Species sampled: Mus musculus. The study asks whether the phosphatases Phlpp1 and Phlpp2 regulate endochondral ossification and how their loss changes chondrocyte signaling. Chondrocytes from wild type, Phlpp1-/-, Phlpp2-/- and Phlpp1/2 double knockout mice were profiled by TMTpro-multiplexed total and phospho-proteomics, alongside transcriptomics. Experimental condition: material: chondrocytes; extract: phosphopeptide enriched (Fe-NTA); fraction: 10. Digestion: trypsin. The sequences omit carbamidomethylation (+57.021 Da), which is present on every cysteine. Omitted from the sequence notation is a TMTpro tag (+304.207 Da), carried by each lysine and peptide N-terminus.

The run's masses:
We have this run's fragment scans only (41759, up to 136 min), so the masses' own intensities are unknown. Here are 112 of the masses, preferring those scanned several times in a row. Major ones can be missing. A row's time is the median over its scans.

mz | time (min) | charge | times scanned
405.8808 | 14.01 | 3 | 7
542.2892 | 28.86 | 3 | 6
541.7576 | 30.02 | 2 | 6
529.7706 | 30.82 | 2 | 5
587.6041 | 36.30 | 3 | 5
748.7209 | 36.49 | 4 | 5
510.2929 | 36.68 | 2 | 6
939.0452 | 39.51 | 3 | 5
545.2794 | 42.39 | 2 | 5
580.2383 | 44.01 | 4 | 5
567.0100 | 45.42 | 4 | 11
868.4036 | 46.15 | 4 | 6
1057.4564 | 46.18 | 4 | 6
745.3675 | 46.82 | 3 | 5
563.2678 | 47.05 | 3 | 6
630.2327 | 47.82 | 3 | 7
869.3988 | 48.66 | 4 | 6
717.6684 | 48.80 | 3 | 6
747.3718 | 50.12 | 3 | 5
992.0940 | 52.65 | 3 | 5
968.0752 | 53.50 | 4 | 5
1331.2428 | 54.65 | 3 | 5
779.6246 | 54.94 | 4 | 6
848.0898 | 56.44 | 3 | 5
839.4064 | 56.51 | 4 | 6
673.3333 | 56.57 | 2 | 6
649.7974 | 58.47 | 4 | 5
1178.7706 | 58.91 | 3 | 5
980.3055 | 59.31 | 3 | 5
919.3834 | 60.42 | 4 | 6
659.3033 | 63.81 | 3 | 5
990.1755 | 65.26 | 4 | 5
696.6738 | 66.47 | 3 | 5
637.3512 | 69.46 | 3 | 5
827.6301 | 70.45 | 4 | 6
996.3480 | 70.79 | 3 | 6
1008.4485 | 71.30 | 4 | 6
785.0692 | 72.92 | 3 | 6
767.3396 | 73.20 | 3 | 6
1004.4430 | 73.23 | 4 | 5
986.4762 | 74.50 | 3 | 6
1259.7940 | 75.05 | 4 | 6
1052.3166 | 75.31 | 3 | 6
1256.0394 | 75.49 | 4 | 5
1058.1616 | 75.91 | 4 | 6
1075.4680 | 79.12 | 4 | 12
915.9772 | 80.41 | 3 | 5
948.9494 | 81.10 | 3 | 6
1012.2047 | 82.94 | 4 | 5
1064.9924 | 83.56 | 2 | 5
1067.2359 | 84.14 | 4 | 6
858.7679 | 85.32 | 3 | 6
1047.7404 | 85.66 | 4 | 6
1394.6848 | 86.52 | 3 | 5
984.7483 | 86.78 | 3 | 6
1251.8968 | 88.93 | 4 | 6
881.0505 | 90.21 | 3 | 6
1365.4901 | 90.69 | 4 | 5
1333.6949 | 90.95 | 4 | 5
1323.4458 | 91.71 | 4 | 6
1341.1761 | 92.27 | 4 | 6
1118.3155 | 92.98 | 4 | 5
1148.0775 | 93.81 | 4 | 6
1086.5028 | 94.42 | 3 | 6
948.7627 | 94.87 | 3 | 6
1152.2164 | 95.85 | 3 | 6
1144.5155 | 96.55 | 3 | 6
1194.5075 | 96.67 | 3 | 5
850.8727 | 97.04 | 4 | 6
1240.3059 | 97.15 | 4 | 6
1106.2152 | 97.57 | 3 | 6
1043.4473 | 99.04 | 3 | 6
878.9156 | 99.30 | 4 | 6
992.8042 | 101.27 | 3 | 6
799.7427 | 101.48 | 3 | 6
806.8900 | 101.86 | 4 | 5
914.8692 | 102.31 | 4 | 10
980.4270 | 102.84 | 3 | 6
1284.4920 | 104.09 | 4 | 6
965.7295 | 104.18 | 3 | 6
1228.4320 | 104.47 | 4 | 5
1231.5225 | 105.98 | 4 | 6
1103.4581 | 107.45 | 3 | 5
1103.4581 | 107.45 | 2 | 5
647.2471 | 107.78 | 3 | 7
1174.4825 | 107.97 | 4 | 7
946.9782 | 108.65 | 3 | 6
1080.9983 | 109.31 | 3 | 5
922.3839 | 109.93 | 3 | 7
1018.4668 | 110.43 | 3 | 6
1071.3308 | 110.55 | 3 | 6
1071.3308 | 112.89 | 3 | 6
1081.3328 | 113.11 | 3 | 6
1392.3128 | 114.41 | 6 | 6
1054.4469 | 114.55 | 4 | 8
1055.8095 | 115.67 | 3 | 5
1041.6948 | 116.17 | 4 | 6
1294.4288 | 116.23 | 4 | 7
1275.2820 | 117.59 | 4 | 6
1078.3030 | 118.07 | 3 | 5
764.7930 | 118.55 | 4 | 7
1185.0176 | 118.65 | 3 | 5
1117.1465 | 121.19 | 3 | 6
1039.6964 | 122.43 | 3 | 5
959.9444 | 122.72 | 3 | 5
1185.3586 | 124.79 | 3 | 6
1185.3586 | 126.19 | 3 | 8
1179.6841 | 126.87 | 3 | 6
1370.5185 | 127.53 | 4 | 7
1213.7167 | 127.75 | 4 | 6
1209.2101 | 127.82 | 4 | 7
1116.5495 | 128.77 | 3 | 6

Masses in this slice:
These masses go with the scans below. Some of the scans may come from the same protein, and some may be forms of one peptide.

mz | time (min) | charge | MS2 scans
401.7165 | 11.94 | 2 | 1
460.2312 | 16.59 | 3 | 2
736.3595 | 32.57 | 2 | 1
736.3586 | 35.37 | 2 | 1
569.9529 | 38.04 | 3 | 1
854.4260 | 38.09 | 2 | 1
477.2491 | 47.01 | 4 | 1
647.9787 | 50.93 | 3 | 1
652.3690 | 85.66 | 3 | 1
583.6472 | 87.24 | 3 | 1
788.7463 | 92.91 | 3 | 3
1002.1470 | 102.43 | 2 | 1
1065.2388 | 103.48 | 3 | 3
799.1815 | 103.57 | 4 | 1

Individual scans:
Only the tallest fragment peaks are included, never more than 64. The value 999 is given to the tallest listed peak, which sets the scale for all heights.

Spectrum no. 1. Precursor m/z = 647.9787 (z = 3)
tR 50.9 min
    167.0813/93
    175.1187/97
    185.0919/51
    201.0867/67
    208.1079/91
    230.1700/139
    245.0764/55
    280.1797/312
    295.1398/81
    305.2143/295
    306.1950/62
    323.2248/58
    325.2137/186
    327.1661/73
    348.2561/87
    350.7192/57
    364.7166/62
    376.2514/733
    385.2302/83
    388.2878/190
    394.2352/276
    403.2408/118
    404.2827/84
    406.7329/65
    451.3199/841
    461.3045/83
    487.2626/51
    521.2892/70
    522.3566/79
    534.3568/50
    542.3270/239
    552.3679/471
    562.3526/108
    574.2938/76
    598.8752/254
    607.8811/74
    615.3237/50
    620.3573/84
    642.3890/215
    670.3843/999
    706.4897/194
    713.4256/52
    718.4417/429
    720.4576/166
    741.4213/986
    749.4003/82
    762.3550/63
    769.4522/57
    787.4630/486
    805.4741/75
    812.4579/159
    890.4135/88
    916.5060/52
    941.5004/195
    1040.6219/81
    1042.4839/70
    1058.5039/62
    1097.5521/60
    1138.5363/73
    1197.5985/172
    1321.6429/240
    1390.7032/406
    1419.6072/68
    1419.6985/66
First choice: APS[Phospho]QAAESS[Phospho]PTK
Reliability: fairly confident
Runners-up: APS[Phospho]QAAES[Phospho]SPTK (doubtful)
The site of the modification is ambiguous.
From: RalBP1-associated Eps domain-containing protein 2 (Reps2, Q80XA6)
Peak identities (first sequence): 670.3843 (b4-H3PO4), 741.4213 (b5-H3PO4), 451.3199 (y1), 376.2514 (b1), 552.3679 (y2), 718.4417 (y4-H3PO4), 305.2143 (whole tag), 542.3270 (b3-H3PO4), 941.5004 (b7-H3PO4), 325.2137 (y3^2), 812.4579 (b6-H3PO4), 403.2408 (y5-H3PO4^2), 348.2561 (a1), 805.4741 (y5-H3PO4), 201.0867 (int(AE)), 615.3237 (precursor-H3PO4^3), 534.3568 (y2-H2O)

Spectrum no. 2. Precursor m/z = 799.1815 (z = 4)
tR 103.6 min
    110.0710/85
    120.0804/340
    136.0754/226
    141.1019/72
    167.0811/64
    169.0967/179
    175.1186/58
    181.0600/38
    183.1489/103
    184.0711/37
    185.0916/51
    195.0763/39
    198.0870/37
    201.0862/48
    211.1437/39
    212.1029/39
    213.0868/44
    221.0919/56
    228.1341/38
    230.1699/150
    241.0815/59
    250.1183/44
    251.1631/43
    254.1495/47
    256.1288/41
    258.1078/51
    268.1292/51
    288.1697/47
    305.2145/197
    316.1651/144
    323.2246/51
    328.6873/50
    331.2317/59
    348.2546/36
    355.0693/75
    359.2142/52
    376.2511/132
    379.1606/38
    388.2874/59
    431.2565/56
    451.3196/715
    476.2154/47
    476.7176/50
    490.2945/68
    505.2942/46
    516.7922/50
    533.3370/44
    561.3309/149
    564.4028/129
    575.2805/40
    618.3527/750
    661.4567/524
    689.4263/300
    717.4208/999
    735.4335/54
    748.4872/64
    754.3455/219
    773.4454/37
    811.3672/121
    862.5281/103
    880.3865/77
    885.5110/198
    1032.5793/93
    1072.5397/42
First choice: AGGAGVPAFYTSTGYGTLVQEGGSPIK
Reliability: fairly confident
From: Succinyl-CoA:3-ketoacid coenzyme A transferase 1, mitochondrial (Oxct1, Q9D0K2)
Peak identities: 717.4208 (b6), 618.3527 (b5), 451.3196 (y1), 661.4567 (y3), 120.0804 (Imm-F), 689.4263 (a6), 136.0754 (Imm-Y), 885.5110 (b8), 305.2145 (whole tag), 169.0967 (int(PA)), 561.3309 (b4), 316.1651 (int(PAF)), 376.2511 (b1), 564.4028 (y2), 862.5281 (y6), 183.1489 (int(PI-CO)), 1032.5793 (b9), 141.1019 (int(PA-CO)), 490.2945 (b3), 167.0811 (int(SP-H2O)), 748.4872 (y4), 331.2317 (y3^2), 221.0919 (int(GY)), 185.0916 (int(SP)), 258.1078 (int(QE)), 254.1495 (int(GVP)), 533.3370 (a4), 211.1437 (int(PI)), 228.1341 (int(VQ)), 379.1606 (int(TGYG)), 348.2546 (a1)

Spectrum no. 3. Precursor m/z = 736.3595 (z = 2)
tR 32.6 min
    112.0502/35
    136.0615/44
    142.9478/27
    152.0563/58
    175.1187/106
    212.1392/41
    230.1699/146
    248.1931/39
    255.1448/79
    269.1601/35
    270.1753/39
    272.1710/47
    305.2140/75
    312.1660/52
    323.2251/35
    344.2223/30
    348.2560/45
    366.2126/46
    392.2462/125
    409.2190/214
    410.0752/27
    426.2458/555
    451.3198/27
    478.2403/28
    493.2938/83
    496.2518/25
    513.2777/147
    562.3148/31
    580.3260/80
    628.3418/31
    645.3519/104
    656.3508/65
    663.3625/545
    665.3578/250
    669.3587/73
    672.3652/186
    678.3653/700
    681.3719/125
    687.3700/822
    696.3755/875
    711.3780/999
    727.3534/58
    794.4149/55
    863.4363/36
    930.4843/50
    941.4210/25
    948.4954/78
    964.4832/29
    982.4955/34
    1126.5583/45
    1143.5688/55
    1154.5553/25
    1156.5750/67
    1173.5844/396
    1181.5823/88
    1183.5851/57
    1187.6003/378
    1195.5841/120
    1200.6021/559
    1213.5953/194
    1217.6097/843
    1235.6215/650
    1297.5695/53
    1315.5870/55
First choice: STST[Phospho]PTSPGPR
Reliability: fairly confident
From: Ataxin-2-like protein (Atxn2l, Q7TQH0)
Peak identities: 711.3780 (y7), 687.3700 (precursor-H3PO4^2), 426.2458 (y4), 663.3625 (b4-H3PO4), 409.2190 (y4-NH3), 513.2777 (y5), 392.2462 (b1), 175.1187 (y1), 493.2938 (b2), 580.3260 (b3), 255.1448 (y2-NH3), 948.4954 (b7-H3PO4), 305.2140 (whole tag), 727.3534 (precursor-H2O^2), 794.4149 (y8-H3PO4), 312.1660 (y3-NH3), 272.1710 (y2), 982.4955 (y10-H3PO4), 562.3148 (b3-H2O), 941.4210 (b6-H2O), 496.2518 (y5-NH3)

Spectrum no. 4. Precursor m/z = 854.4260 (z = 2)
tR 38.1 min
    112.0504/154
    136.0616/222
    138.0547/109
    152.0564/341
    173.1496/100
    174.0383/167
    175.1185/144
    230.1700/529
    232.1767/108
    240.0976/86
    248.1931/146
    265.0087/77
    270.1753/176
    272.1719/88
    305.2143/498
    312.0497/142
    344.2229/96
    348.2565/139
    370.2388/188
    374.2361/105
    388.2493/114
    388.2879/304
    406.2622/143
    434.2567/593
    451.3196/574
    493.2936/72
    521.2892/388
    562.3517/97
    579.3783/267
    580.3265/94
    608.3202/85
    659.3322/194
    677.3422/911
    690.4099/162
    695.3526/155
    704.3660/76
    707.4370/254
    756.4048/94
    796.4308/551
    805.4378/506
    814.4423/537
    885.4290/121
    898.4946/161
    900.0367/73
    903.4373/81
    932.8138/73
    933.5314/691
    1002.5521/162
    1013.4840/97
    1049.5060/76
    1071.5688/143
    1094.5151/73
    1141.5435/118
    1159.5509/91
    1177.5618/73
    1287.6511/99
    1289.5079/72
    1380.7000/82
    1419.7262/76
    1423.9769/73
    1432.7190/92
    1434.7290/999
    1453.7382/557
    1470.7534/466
First choice: ESSS[Phospho]PEQQK
Reliability: confident
From: [F-actin]-monooxygenase MICAL1 (Mical1, Q8VDP3)
Peak identities: 677.3422 (b4-H3PO4), 933.5314 (y5), 434.2567 (b1), 451.3196 (y1), 805.4378 (precursor-H3PO4^2), 305.2143 (whole tag), 521.2892 (b2), 579.3783 (y2), 707.4370 (y3), 1002.5521 (y6-H3PO4), 690.4099 (y3-NH3), 406.2622 (a1), 562.3517 (y2-NH3), 580.3265 (a3), 1159.5509 (b8-H3PO4), 608.3202 (b3), 903.4373 (b6-H3PO4), 493.2936 (a2)

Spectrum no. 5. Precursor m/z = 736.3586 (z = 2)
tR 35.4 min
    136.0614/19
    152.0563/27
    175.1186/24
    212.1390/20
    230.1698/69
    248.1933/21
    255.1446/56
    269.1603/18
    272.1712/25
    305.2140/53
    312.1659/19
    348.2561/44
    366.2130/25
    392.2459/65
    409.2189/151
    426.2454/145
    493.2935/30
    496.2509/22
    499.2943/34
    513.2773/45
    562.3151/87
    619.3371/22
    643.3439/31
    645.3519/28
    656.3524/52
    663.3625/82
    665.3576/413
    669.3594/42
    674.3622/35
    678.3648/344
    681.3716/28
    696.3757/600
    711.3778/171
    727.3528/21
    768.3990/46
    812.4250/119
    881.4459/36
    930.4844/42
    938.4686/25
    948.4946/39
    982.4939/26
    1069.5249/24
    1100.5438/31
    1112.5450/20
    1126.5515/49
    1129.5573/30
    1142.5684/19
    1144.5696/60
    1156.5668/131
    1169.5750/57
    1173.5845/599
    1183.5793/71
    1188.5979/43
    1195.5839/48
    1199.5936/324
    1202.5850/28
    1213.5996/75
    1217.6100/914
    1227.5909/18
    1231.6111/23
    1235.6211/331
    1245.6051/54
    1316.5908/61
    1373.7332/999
Same precursor as scan 3, but 3 min later. A modification may sit on another residue here, which would move the fragments between the two sites. Shared peaks include scan 3's b1, b2, y1, y2, y4, y5 and y7.
First choice: STS[Phospho]TPTSPGPR
Reliability: fairly confident
From: Ataxin-2-like protein (Atxn2l, Q7TQH0)
Peak identities: 711.3778 (y7), 409.2189 (y4-NH3), 426.2454 (y4), 812.4250 (y8), 562.3151 (b3-H3PO4), 663.3625 (b4-H3PO4), 392.2459 (b1), 255.1446 (y2-NH3), 305.2140 (whole tag), 513.2773 (y5), 948.4946 (b7-H3PO4), 881.4459 (y9-H3PO4), 493.2935 (b2), 982.4939 (y10-H3PO4), 272.1712 (y2), 175.1186 (y1), 496.2509 (y5-NH3), 727.3528 (precursor-H2O^2), 312.1659 (y3-NH3)

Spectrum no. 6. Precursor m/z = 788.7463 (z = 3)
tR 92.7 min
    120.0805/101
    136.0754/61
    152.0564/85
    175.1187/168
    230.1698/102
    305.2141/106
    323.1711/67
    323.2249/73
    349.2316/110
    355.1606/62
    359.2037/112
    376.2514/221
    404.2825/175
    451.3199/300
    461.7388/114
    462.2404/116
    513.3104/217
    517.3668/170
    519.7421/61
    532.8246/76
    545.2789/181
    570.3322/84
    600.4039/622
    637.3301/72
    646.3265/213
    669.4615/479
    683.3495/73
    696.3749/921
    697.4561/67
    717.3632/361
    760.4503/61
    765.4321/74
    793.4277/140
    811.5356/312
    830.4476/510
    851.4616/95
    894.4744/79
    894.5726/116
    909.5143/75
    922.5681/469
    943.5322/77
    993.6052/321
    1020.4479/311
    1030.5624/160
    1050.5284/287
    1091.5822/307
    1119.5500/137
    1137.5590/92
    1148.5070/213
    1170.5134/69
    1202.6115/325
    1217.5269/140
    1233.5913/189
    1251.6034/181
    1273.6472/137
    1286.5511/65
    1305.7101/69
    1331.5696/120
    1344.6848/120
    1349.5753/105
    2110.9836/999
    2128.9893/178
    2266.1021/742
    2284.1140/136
First choice: VLT[Phospho]PPQAAGDSILATGANQR
Reliability: confident
From: PHD finger protein 12 (Phf12, Q5SPL2)
Peak identities: 600.4039 (b3-H3PO4), 830.4476 (y8), 922.5681 (b6-H3PO4), 717.3632 (y7), 1202.6115 (y12), 993.6052 (b7-H3PO4), 1091.5822 (b7), 646.3265 (y6), 545.2789 (y5), 404.2825 (b1), 517.3668 (b2), 175.1187 (y1), 1030.5624 (y10), 1273.6472 (y13), 1344.6848 (y14), 305.2141 (whole tag), 943.5322 (y9), 637.3301 (y13^2), 323.1711 (int(PPQ)), 697.4561 (b4-H3PO4)

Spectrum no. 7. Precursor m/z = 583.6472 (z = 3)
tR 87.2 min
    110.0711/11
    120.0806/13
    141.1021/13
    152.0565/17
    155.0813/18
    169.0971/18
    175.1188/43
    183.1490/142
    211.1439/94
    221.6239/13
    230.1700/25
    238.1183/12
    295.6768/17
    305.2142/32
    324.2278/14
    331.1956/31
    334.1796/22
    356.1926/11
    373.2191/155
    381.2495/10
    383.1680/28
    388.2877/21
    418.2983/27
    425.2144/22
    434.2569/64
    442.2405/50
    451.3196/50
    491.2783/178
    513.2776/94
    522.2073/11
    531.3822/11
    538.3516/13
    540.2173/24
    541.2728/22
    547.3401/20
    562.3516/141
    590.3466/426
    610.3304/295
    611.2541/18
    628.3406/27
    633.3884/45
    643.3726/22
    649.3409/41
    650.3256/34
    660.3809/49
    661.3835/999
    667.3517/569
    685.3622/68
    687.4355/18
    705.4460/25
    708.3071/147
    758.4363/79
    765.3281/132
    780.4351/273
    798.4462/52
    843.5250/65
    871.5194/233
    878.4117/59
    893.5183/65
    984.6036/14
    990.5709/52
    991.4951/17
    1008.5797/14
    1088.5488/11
First choice: EGVAPLLGPAS[Phospho]PTR
Reliability: confident
From: Kinase (Itpkb, B2RXC2)
Peak identities: 661.3835 (b4), 667.3517 (y7-H3PO4), 590.3466 (b3), 610.3304 (y6-H3PO4), 780.4351 (y8-H3PO4), 871.5194 (b6), 491.2783 (b2), 373.2191 (y3), 708.3071 (y6), 183.1490 (int(PL-CO)), 562.3516 (a3), 765.3281 (y7), 513.2776 (y5-H3PO4), 211.1439 (int(PL)), 758.4363 (b5), 843.5250 (a6), 893.5183 (y9-H3PO4), 434.2569 (b1), 878.4117 (y8), 990.5709 (y10-H3PO4), 442.2405 (y4-H3PO4), 633.3884 (a4), 175.1188 (y1), 649.3409 (y13-H2O^2), 305.2142 (whole tag), 383.1680 (y7^2), 540.2173 (y4), 334.1796 (y7-H3PO4^2), 643.3726 (b4-H2O), 169.0971 (int(AP)), 155.0813 (int(GP)), 611.2541 (y5), 991.4951 (y9), 984.6036 (b7), 324.2278 (int(PLL)), 141.1021 (int(AP-CO)), 221.6239 (y4-H3PO4^2), 522.2073 (y4-H2O), 1088.5488 (y10), 356.1926 (y3-NH3), 381.2495 (int(VAPL))

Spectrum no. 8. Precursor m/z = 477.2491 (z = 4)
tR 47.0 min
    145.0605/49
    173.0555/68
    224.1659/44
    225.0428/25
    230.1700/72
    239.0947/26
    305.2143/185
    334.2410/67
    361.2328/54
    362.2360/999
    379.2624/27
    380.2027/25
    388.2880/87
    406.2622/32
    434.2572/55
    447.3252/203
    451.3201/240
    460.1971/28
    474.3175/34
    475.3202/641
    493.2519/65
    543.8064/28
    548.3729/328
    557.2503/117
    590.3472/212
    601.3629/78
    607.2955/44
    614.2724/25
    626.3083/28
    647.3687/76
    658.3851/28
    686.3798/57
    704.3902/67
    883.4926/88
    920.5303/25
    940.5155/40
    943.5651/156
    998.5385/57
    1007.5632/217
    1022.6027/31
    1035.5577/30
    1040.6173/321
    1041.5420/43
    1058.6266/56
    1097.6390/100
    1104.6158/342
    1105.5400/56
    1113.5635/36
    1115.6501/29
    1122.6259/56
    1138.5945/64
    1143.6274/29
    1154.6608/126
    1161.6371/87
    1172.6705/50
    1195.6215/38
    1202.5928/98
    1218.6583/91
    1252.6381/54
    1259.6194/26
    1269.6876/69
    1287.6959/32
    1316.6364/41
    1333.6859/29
First choice: GIN[Deamidated]GGPS[Phospho]RM[Oxidation]SPK
Reliability: tentative
From: Ataxin-2-like protein (Atxn2l, Q7TQH0), if the peptide is right
Peak identities: 362.2360 (b1), 475.3202 (b2), 1104.6158 (y7-H3PO4), 548.3729 (y2), 451.3201 (y1), 1007.5632 (y6-H3PO4), 590.3472 (b3), 447.3252 (a2), 305.2143 (whole tag), 1202.5928 (y7), 1218.6583 (y9-H3PO4), 1161.6371 (y8-H3PO4), 647.3687 (b4), 173.0555 (int(N[Deamidated]G)), 704.3902 (b5), 334.2410 (a1), 1138.5945 (y7-CH4SO), 686.3798 (b5-H2O), 1105.5400 (y6), 1252.6381 (y9-CH4SO), 145.0605 (int(N[Deamidated]G-CO)), 1041.5420 (y6-CH4SO), 1316.6364 (y9), 1195.6215 (y8-CH4SO), 1333.6859 (y10-H3PO4), 1259.6194 (y8), 920.5303 (y5-H2O)

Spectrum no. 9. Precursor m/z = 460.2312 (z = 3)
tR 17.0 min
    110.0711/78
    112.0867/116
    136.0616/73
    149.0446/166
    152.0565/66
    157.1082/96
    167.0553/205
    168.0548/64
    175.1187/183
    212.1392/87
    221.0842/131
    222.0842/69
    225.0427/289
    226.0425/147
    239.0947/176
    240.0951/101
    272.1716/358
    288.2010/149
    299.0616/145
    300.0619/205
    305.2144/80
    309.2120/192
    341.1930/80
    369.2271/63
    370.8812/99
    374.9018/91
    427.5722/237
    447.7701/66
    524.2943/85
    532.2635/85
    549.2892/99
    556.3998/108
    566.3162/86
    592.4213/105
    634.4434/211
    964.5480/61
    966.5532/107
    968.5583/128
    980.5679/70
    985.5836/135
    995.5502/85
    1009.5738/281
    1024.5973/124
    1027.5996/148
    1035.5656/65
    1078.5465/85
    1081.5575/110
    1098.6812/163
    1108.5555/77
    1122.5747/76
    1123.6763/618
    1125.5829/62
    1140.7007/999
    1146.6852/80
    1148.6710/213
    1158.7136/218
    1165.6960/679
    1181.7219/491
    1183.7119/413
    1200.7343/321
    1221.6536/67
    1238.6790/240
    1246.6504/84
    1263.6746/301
First choice: none found

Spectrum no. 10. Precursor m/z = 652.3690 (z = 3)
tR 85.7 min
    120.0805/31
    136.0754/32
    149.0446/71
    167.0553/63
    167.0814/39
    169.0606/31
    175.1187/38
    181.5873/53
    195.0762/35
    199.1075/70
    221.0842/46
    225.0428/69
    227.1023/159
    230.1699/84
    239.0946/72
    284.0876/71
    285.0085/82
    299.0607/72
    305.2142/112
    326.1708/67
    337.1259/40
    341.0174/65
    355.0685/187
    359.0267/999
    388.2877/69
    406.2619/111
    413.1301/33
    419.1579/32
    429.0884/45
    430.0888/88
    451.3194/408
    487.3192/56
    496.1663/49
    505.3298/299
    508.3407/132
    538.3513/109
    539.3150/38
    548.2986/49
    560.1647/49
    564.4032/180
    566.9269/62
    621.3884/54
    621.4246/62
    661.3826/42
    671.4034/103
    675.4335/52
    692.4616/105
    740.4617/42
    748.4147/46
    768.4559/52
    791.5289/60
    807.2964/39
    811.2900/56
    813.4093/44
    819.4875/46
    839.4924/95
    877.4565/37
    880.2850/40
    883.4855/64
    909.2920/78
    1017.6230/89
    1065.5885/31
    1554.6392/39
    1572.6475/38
First choice: QDLSETDQLLGK
Reliability: fairly confident
From: [F-actin]-monooxygenase MICAL1 (Mical1, Q8VDP3)
Peak identities: 451.3194 (y1), 508.3407 (y2), 305.2142 (whole tag), 621.4246 (y3), 548.2986 (b2), 748.4147 (b4), 661.3826 (b3), 877.4565 (b5)

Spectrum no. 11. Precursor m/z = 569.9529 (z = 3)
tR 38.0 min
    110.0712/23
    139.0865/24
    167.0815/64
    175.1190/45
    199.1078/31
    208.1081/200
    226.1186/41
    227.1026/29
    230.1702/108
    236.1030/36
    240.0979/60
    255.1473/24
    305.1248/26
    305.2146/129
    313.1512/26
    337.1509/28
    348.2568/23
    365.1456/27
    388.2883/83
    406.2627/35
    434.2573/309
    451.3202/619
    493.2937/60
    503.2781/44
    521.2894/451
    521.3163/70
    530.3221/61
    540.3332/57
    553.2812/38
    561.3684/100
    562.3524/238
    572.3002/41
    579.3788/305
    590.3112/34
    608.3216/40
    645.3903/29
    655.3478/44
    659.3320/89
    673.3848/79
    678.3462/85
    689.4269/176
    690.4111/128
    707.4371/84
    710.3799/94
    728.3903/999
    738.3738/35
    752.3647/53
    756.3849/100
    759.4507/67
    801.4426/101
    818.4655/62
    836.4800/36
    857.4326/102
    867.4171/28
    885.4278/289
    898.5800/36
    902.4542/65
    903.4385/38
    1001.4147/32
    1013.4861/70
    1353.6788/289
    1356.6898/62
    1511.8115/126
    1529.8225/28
The same neutral mass as scan 4, in a different charge state and at about the same time. Recurring here: scan 4's b1, b2, b3, y1, y2 and y3.
First choice: ESSS[Phospho]PEQQK
Reliability: confident
From: [F-actin]-monooxygenase MICAL1 (Mical1, Q8VDP3)
Peak identities: 451.3202 (y1), 521.2894 (b2), 434.2573 (b1), 579.3788 (y2), 562.3524 (y2-NH3), 689.4269 (y3-H2O), 305.2146 (whole tag), 690.4111 (y3-NH3), 561.3684 (y2-H2O), 707.4371 (y3), 818.4655 (y4-H2O), 493.2937 (a2), 503.2781 (b2-H2O), 608.3216 (b3), 903.4385 (b6-H3PO4), 836.4800 (y4), 406.2627 (a1), 590.3112 (b3-H2O), 1001.4147 (b6)

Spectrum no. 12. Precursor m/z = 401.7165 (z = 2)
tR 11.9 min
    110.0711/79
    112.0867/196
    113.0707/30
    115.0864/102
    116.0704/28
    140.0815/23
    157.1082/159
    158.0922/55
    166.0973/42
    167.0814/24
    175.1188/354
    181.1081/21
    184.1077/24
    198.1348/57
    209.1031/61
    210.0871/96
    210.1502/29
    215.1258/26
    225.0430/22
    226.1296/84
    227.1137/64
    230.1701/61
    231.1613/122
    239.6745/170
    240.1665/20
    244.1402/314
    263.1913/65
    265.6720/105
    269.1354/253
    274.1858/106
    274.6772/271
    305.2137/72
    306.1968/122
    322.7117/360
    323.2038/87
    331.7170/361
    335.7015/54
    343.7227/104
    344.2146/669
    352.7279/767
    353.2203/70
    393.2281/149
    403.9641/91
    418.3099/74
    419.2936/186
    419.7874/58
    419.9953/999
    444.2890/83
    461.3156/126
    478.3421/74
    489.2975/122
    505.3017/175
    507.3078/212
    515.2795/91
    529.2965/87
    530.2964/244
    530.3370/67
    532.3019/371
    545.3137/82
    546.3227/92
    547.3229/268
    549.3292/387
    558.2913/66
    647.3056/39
First choice: unknown

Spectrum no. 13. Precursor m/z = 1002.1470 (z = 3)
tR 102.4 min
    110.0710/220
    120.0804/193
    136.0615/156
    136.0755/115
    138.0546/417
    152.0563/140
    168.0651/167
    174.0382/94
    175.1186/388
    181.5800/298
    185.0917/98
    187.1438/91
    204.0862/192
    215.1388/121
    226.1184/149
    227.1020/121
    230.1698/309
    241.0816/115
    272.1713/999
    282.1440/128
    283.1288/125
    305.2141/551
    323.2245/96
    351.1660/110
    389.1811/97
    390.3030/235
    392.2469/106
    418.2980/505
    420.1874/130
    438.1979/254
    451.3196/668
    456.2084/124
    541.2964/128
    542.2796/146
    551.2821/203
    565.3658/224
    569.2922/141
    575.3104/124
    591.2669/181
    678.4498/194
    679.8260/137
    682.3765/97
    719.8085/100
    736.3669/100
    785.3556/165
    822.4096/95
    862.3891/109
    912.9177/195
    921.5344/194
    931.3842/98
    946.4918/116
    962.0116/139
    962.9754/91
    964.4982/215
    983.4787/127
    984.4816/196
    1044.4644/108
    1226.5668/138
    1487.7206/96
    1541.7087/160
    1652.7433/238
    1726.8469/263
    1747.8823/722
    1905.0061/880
First choice: SNS[Phospho]SGNLHMSGLTATPTPPSSSIITY
Reliability: tentative
Runners-up: SNSS[Phospho]GNLHMSGLTATPTPPSSSIITY (doubtful)
The site of the modification is ambiguous.
From: Serine/threonine-protein kinase tousled-like 1 (Tlk1, Q8C0V0)
Peak identities (first sequence): 305.2141 (whole tag), 1652.7433 (b13-H2O), 110.0710 (Imm-H), 964.4982 (y9), 912.9177 (b15-H2O^2), 591.2669 (b8^2), 785.3556 (b12^2), 542.2796 (b8-H3PO4^2), 679.8260 (b11-H3PO4^2), 283.1288 (y2), 575.3104 (b3-H3PO4), 946.4918 (b7-H3PO4), 136.0755 (Imm-Y), 862.3891 (b14-H2O^2), 1044.4644 (b7), 392.2469 (b1), 719.8085 (b11-H2O^2), 736.3669 (b12-H3PO4^2), 931.3842 (b6), 822.4096 (b14-H3PO4^2)

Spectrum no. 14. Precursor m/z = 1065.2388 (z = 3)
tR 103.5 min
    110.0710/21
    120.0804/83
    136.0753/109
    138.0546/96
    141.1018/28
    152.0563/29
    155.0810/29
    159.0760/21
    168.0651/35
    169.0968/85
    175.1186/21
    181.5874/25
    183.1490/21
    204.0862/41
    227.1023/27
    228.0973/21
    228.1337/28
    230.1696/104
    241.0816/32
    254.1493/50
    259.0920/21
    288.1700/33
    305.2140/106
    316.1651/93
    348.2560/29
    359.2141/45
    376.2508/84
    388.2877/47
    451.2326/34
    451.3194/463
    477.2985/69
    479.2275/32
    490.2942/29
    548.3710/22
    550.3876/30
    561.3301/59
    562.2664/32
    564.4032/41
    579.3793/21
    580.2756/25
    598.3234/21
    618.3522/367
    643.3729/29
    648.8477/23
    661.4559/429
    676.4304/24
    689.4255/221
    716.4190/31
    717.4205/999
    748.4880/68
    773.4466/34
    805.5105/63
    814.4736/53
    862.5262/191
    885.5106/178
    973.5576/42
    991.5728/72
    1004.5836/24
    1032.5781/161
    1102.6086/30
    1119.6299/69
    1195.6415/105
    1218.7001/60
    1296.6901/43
Same neutral mass as scan 2, in a different charge state and at about the same time. The peaks in common include scan 2's b6, b8, b9, y1, y2, y3, y4 and y6.
First choice: AGGAGVPAFYTSTGYGTLVQEGGSPIK
Reliability: confident
From: Succinyl-CoA:3-ketoacid coenzyme A transferase 1, mitochondrial (Oxct1, Q9D0K2)
Peak identities: 717.4205 (b6), 451.3194 (y1), 661.4559 (y3), 618.3522 (b5), 689.4255 (a6), 862.5262 (y6), 885.5106 (b8), 1032.5781 (b9), 136.0753 (Imm-Y), 305.2140 (whole tag), 1195.6415 (b10), 316.1651 (int(PAF)), 169.0968 (int(PA)), 376.2508 (b1), 120.0804 (Imm-F), 991.5728 (y7), 1119.6299 (y8), 748.4880 (y4), 805.5105 (y5), 1218.7001 (y9), 561.3301 (b4), 814.4736 (b7), 254.1493 (int(GVP)), 1296.6901 (b11), 973.5576 (y7-H2O), 564.4032 (y2), 479.2275 (int(PAFY)), 1102.6086 (y8-NH3), 348.2560 (a1), 490.2942 (b3), 228.1337 (int(VQ)), 141.1018 (int(PA-CO)), 580.2756 (int(PAFYT)), 1004.5836 (a9), 159.0760 (int(TG))

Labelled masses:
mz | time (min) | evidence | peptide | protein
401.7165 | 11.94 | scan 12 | unlabelled | -
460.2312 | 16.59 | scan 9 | unlabelled | -
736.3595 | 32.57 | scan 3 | STST[Phospho]PTSPGPR | Atxn2l
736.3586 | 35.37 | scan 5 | STS[Phospho]TPTSPGPR | Atxn2l
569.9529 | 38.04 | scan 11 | ESSS[Phospho]PEQQK | Mical1
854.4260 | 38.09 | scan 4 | ESSS[Phospho]PEQQK | Mical1
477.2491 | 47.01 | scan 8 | GIN[Deamidated]GGPS[Phospho]RM[Oxidation]SPK (uncertain) | Atxn2l, if the peptide is right
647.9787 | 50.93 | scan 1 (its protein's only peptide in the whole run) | APS[Phospho]QAAESS[Phospho]PTK (site uncertain) | Reps2 (rests on one peptide)
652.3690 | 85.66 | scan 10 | QDLSETDQLLGK | Mical1
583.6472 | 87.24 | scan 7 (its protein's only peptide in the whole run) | EGVAPLLGPAS[Phospho]PTR | Itpkb (rests on one peptide)
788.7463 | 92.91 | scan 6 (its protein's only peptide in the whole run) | VLT[Phospho]PPQAAGDSILATGANQR | Phf12 (rests on one peptide)
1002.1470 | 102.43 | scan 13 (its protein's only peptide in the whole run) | SNS[Phospho]SGNLHMSGLTATPTPPSSSIITY (site uncertain) | Tlk1 (rests on one peptide)
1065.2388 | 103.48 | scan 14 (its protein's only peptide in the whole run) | AGGAGVPAFYTSTGYGTLVQEGGSPIK | Oxct1 (rests on one peptide)
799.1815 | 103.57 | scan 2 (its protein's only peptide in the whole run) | AGGAGVPAFYTSTGYGTLVQEGGSPIK | Oxct1 (rests on one peptide)

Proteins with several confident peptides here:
- Scans 4, 10 and 11: 2 peptides of [F-actin]-monooxygenase MICAL1 (Mical1, Q8VDP3). These scans cover residues 311-322 and 946-954 of its 1048 residues.